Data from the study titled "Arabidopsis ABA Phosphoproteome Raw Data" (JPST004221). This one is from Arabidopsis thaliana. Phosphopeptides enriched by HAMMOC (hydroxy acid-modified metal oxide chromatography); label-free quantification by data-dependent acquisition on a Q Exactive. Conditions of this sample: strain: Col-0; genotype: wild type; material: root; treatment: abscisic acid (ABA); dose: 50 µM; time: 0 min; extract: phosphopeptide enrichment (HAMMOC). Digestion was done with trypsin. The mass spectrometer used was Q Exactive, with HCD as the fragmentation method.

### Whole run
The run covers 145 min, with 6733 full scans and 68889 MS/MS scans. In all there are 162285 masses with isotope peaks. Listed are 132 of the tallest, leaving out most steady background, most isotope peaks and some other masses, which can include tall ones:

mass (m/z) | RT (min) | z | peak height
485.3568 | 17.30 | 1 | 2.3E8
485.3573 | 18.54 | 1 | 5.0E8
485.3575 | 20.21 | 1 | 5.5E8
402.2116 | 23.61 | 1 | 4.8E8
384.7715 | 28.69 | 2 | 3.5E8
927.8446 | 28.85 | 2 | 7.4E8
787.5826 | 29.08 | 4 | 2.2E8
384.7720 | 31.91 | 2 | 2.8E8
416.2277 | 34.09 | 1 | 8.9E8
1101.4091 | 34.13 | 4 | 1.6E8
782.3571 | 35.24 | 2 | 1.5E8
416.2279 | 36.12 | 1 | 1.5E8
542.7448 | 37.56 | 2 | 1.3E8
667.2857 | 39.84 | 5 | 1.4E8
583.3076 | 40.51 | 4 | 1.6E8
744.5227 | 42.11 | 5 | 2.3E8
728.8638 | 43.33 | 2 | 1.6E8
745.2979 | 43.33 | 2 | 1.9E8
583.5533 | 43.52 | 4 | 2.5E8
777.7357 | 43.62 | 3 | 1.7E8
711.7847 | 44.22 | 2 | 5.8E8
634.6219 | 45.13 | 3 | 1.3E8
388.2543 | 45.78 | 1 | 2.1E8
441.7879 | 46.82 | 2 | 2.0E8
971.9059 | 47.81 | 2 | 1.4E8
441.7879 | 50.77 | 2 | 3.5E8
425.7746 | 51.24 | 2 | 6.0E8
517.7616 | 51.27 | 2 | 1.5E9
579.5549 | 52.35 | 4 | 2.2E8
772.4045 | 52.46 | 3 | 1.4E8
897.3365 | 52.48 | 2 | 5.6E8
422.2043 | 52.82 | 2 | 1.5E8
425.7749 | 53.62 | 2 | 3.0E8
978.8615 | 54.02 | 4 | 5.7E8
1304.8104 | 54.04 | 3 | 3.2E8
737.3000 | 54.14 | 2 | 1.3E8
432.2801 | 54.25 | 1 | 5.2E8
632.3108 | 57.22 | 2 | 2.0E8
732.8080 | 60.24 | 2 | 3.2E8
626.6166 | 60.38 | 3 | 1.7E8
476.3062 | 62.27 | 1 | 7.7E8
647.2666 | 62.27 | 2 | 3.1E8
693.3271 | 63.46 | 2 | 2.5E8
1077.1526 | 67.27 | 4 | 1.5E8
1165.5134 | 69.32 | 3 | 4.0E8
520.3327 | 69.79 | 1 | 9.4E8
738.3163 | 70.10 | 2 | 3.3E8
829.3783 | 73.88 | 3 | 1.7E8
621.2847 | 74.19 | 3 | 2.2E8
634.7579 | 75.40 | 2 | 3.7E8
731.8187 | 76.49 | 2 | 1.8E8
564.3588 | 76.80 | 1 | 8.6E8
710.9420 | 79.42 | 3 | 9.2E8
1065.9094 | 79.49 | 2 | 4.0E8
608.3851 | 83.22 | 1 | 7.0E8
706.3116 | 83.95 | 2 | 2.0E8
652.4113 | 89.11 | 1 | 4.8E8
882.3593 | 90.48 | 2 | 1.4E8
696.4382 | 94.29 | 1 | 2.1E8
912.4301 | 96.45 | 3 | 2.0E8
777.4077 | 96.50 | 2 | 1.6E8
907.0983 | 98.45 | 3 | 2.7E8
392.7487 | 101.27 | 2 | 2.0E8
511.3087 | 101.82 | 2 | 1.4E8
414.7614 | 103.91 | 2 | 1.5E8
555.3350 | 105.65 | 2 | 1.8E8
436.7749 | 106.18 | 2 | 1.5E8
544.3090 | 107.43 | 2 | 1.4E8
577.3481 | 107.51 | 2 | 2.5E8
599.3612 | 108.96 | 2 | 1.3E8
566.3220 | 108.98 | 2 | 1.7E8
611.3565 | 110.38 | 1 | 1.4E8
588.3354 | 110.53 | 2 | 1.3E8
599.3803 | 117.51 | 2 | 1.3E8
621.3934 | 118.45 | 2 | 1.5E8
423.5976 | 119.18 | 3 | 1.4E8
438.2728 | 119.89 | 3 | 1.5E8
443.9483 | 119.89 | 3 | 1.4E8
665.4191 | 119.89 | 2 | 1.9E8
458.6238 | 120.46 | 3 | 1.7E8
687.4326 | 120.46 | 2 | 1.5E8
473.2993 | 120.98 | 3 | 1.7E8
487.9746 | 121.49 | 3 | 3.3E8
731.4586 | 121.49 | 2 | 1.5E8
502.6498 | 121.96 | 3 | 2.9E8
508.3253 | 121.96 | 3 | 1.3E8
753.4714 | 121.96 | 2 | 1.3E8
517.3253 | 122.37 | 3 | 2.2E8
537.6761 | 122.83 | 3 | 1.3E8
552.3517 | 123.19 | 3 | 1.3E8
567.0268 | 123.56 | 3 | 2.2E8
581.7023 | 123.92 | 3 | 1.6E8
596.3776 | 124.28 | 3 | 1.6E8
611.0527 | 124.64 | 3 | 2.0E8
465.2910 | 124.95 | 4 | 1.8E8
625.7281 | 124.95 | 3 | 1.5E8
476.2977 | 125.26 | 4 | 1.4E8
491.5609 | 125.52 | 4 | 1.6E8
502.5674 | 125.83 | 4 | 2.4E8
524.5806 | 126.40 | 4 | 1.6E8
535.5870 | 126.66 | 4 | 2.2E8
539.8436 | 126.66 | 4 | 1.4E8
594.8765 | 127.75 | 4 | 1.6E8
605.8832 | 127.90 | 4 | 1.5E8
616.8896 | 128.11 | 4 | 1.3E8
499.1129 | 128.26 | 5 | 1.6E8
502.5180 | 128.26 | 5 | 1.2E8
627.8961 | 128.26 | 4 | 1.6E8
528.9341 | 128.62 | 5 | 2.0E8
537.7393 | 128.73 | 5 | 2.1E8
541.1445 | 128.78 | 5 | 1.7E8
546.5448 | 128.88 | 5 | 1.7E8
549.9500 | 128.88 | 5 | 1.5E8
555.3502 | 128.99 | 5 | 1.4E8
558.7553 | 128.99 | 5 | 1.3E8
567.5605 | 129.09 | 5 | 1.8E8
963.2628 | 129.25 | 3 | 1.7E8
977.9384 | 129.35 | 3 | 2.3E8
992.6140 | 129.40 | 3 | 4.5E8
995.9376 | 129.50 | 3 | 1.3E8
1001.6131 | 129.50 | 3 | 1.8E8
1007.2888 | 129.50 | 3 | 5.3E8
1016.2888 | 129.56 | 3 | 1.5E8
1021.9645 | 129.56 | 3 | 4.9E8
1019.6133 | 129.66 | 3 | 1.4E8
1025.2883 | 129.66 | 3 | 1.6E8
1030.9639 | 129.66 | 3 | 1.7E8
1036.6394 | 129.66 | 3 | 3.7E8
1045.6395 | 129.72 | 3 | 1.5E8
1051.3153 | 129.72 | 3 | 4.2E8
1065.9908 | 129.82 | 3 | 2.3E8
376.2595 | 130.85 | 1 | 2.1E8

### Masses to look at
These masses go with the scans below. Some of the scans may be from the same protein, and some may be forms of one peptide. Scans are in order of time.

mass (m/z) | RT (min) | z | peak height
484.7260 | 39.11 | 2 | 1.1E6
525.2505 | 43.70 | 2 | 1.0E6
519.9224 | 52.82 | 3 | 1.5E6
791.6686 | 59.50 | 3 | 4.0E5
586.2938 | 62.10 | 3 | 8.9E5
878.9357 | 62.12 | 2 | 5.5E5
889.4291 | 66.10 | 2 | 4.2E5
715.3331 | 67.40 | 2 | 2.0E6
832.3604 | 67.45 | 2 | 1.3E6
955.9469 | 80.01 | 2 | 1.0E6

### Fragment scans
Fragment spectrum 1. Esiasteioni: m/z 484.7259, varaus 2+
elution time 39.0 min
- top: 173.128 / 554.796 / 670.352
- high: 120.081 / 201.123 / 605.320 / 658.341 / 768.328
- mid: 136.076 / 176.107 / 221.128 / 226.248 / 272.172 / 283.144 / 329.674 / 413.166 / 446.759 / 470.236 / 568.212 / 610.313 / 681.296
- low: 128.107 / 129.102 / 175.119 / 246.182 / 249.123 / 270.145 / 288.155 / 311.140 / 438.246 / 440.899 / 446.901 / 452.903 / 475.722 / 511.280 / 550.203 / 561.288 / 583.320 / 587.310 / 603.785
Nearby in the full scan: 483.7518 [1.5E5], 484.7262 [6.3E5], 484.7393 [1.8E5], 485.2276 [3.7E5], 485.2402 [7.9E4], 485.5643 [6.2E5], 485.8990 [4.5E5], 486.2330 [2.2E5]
Interpretation: SISIES[Phospho]PR
Match confidence: secure
Assigned peaks: a2 173.128 | y1 175.119 | b2 201.123 | b3-18 270.145 | y2 272.172 | b3 288.155 | y4-98 470.236 | prec-18^2 475.722 | y4-18 550.203 | y4 568.212 | y5-98 583.320 | y6-98 670.352 | y5 681.296 | y6 768.328

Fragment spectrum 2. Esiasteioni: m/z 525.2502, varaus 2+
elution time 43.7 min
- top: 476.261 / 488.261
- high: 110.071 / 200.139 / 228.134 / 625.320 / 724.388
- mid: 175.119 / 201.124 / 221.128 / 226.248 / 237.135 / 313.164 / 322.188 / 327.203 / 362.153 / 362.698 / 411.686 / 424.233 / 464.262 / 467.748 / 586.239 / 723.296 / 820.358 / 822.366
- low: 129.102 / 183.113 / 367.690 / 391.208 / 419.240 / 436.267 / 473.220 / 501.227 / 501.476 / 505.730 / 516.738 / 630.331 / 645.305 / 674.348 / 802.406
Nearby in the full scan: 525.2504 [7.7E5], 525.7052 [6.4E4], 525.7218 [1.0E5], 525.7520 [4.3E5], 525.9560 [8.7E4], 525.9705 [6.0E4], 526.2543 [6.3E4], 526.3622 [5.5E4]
Interpretation: NIVHPS[Phospho]FR
Match confidence: secure
Assigned peaks: immonium H 110.071 | y1 175.119 | a2 200.139 | b2 228.134 | VH internal 237.135 | y5-98^2 313.164 | y2 322.188 | b3 327.203 | y5^2 362.153 | y6-98^2 362.698 | y3-98 391.208 | y6^2 411.686 | y7-98^2 419.240 | a4 436.267 | b4 464.262 | prec-98^2 476.261 | y4-98 488.261 | prec-17^2 516.738 | y4 586.239 | y5-98 625.320 | b6-98 630.331 | y5 723.296 | y6-98 724.388 | y6 822.366

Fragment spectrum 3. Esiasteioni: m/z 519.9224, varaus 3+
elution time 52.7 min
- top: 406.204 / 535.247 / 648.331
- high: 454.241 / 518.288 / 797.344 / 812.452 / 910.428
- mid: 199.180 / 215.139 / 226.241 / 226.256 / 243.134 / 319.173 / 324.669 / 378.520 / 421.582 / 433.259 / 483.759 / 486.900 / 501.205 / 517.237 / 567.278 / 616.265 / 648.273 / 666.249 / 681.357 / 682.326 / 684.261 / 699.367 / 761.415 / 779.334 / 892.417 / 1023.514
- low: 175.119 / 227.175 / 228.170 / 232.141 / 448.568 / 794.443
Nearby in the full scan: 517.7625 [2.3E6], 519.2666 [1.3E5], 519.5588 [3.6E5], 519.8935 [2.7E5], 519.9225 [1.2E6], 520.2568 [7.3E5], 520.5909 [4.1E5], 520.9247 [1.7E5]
Interpretation: KSES[Phospho]ATLLIESSGR
Match confidence: uncertain
Alternatives: KS[Phospho]ESATLLIESSGR - uncertain
These differ only in where the modification sits.
Assigned peaks for the leading candidate: y1 175.119 | LL-28 internal 199.180 | TL internal 215.139 | LL internal 227.175 | y2 232.141 | IE internal 243.134 | y3 319.173 | y6^2 324.669 | y4 406.204 | y5-18 517.237 | y5 535.247 | y6 648.331 | b6-18 666.249 | b6 684.261 | b7-98 699.367 | y7 761.415 | b7-18 779.334 | b7 797.344 | b8-98 812.452 | b8-18 892.417 | b8 910.428 | b9 1023.514

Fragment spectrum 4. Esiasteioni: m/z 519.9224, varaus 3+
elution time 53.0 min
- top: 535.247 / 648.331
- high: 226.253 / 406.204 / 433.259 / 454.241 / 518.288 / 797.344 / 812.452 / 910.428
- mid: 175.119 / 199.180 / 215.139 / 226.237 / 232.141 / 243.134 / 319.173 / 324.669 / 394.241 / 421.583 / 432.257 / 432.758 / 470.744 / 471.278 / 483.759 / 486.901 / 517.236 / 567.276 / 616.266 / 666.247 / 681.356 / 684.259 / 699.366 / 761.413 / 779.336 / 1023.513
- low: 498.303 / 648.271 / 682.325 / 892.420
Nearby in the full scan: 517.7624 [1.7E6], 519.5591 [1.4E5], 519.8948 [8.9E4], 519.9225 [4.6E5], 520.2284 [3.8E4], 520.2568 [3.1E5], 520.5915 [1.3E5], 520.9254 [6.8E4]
Interpretation: KSES[Phospho]ATLLIESSGR
Match confidence: uncertain
Alternatives: KS[Phospho]ESATLLIESSGR - uncertain
These differ only in where the modification sits.
Assigned peaks for the leading candidate: y1 175.119 | TL internal 215.139 | y2 232.141 | IE internal 243.134 | y3 319.173 | y6^2 324.669 | y4 406.204 | y5-18 517.236 | y5 535.247 | y6 648.331 | b6-18 666.247 | b6 684.259 | b7-98 699.366 | y7 761.413 | b7-18 779.336 | b7 797.344 | b8-98 812.452 | b8-18 892.420 | b8 910.428 | b9 1023.513

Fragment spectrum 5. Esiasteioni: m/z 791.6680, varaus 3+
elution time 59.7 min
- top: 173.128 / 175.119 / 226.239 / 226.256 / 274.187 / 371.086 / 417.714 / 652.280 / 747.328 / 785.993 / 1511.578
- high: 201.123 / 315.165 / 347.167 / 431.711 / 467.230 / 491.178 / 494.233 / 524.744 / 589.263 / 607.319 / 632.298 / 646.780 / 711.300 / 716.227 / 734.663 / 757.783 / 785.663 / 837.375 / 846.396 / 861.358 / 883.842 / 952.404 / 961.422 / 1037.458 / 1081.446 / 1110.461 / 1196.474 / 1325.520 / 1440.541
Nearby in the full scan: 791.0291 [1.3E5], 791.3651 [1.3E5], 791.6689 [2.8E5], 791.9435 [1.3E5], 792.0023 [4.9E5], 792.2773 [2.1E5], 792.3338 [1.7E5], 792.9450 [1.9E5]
Interpretation: NDERHPLADEDEDDDLFGDR
Match confidence: secure
Assigned peaks: y1 175.119 | y3 347.167 | b7^2 431.711 | b8^2 467.230 | y4 494.233 | b9^2 524.744 | b10^2 589.263 | y5 607.319 | b11^2 646.780 | b5 652.280 | b12^2 711.300 | prec-18^3 785.663 | prec-17^3 785.993 | y7 837.375 | y15^2 861.358 | b15^2 883.842 | y8 952.404 | y9 1081.446 | y10 1196.474 | y11 1325.520 | y12 1440.541 | y13 1511.578

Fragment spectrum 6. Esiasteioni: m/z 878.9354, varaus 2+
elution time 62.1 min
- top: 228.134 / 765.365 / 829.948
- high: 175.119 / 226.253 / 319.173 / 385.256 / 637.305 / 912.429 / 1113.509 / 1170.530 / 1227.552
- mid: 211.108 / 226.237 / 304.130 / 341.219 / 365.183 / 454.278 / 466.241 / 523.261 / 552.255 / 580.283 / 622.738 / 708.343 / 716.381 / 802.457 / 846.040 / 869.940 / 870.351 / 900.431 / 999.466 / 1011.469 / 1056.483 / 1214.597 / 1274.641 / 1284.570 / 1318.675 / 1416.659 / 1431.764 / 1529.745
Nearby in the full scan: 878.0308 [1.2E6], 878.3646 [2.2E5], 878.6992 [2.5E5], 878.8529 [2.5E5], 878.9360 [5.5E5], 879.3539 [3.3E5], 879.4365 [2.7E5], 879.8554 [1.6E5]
Interpretation: VQLSDSVQGYKS[Phospho]PLR
Match confidence: secure
Assigned peaks: y1 175.119 | b2-17 211.108 | b2 228.134 | b3 341.219 | y3 385.256 | y4-98 454.278 | y4 552.255 | y13-98^2 716.381 | y13^2 765.365 | y7-98 802.457 | prec-98^2 829.948 | prec-18^2 869.940 | y7 900.431 | y8-17 1011.469 | y10 1214.597 | b12-98 1274.641 | y12-98 1318.675 | y12 1416.659 | y13-98 1431.764 | y13 1529.745

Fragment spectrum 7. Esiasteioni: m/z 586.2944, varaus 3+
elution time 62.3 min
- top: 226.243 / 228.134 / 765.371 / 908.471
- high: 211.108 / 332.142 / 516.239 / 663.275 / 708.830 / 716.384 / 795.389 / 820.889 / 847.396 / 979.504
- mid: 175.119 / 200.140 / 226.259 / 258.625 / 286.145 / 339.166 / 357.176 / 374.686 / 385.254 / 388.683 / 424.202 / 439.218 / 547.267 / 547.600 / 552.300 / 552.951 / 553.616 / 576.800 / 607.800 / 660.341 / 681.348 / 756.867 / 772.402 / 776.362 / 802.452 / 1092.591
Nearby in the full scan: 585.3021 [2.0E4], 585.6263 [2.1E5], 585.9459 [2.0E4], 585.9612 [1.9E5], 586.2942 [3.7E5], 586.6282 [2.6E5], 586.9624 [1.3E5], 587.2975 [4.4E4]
The same neutral mass as scan 6, in a different charge state and at about the same time. Shared peaks include that scan's b2, y1, y3 and y13^2.
Interpretation: VQLSDSVQGYKS[Phospho]PLR
Match confidence: probable
Assigned peaks: y1 175.119 | a2 200.140 | b2-17 211.108 | b2 228.134 | y3 385.254 | y10^2 607.800 | y12^2 708.830 | y13-98^2 716.384 | y13^2 765.371 | y7-98 802.452 | y14-17^2 820.889

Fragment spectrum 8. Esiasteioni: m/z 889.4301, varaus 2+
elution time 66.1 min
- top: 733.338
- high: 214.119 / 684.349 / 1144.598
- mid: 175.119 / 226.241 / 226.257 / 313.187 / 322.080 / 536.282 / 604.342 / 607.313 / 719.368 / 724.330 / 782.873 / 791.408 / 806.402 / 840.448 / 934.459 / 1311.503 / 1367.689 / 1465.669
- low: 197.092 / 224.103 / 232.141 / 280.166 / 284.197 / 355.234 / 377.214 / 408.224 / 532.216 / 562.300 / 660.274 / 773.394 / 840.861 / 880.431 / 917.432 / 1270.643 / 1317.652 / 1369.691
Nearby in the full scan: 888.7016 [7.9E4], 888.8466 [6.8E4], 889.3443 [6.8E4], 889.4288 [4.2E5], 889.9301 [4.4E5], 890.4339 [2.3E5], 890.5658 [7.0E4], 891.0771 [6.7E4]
Interpretation: NAFENGSASNNVDLIGR
Match confidence: outside chance
Assigned peaks: y1 175.119 | y2 232.141 | prec-18^2 880.431

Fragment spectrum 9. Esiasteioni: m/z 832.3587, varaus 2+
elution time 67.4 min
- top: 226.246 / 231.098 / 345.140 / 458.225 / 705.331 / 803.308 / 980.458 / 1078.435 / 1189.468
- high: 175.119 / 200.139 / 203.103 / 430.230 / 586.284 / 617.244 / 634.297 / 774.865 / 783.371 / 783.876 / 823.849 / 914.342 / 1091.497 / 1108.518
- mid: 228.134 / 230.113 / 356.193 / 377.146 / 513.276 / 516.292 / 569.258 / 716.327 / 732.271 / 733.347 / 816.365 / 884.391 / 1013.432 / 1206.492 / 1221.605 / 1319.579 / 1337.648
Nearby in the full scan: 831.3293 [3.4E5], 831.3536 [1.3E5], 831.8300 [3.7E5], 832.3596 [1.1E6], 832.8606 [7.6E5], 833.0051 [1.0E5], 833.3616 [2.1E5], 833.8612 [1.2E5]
Interpretation: TENLQFQADS[Phospho]FQR
Match confidence: secure
Assigned peaks: y1 175.119 | NL-28 internal 200.139 | a2 203.103 | NL internal 228.134 | b2 231.098 | b3 345.140 | NLQ internal 356.193 | a4 430.230 | b4 458.225 | b5-17 569.258 | b5 586.284 | y4 617.244 | y5-98 634.297 | y6-98 705.331 | b6-17 716.327 | y5 732.271 | b6 733.347 | prec-98^2 783.371 | prec-98^2+i 783.876 | y6 803.308 | prec-17^2 823.849 | y7-17 914.342 | y8-98 980.458 | y8 1078.435 | y9-98 1108.518 | y9-17 1189.468 | y9 1206.492 | y10-98 1221.605 | y10 1319.579

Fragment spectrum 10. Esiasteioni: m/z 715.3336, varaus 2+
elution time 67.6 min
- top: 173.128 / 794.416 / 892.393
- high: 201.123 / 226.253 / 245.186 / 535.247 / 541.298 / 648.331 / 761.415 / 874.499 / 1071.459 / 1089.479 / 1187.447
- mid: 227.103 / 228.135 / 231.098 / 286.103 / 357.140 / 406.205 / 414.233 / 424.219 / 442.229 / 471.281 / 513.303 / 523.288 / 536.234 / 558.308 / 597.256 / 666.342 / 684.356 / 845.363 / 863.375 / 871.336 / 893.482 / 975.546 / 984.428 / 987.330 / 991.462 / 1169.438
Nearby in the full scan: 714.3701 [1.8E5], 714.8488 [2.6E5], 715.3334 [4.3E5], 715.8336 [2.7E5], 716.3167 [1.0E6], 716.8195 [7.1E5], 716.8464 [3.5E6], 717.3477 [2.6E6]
Interpretation: SES[Phospho]ATLLIESSGR
Match confidence: uncertain
Alternatives: S[Phospho]ESATLLIESSGR - uncertain
These differ only in where the modification sits.
Assigned peaks for the leading candidate: b3-98 286.103 | b4-98 357.140 | y4 406.205 | y5 535.247 | y11-98^2 558.308 | y6 648.331 | prec-98^2 666.342 | b7-98 684.356 | y7 761.415 | y8 874.499 | y9 975.546

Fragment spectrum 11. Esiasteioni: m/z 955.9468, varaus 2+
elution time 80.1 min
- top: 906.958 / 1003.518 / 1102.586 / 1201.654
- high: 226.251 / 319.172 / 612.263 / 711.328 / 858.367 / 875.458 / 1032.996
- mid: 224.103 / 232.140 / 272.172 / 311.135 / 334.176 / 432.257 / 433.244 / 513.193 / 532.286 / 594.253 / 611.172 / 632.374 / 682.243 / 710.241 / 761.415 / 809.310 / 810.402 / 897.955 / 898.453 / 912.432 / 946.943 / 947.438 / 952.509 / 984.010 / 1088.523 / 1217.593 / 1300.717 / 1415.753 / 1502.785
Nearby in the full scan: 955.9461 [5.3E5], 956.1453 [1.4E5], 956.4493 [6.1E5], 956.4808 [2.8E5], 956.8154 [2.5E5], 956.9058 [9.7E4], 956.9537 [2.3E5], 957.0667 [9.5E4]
Interpretation: S[Phospho]PGSSDVVVQNESLLSGR
Match confidence: favoured
Alternatives: SPGS[Phospho]SDVVVQNESLLSGR - outside chance
These differ only in where the modification sits.
Assigned peaks for the leading candidate: b3-98 224.103 | y2 232.140 | b4-98 311.135 | y3 319.172 | y4 432.257 | b6-98 513.193 | b6 611.172 | b7-98 612.263 | y6 632.374 | a7 682.243 | b7 710.241 | b8-98 711.328 | y7 761.415 | b8 809.310 | b9-98 810.402 | y8 875.458 | prec-98^2 906.958 | prec-18^2 946.943 | prec-17^2 947.438 | y9 1003.518 | y10 1102.586 | y11 1201.654 | y12 1300.717 | y13 1415.753 | y14 1502.785

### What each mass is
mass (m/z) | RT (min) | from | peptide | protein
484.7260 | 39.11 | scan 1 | SISIES[Phospho]PR | ABCC14
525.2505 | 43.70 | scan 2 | NIVHPS[Phospho]FR | hypothetical protein (A0A7G2F313)
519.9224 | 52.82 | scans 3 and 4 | KSES[Phospho]ATLLIESSGR (site uncertain) | MED17
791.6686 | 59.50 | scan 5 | NDERHPLADEDEDDDLFGDR | VAMP727
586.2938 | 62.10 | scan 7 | VQLSDSVQGYKS[Phospho]PLR | RanGAP1 interacting protein (Q8L869)
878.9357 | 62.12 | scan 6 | VQLSDSVQGYKS[Phospho]PLR | RanGAP1 interacting protein (Q8L869)
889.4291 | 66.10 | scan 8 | NAFENGSASNNVDLIGR (only a guess) | hypothetical protein (A0A7G2F313), if the peptide is right
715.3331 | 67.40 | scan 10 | SES[Phospho]ATLLIESSGR (site uncertain) | MED17
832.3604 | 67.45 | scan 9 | TENLQFQADS[Phospho]FQR | VAMP727
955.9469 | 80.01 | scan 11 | S[Phospho]PGSSDVVVQNESLLSGR (site uncertain) | hypothetical protein (A0A7G2F313)

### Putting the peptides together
- Scans 2 and 11: 2 peptides of hypothetical protein (AT9943_LOCUS15640, A0A7G2F313). These scans cover residues 122-139 and 181-188 of its 1003 residues. Scan 8 may belong here too.
- Scans 3, 4 and 10: 2 peptides of Mediator of RNA polymerase II transcription subunit 17 (MED17, F4K460). These scans cover residues 345-358 of its 653 residues.
- Scans 5 and 9: 2 peptides of Vesicle-associated membrane protein 727 (VAMP727, Q9M376). These scans cover residues 99-118 and 185-197 of its 240 residues.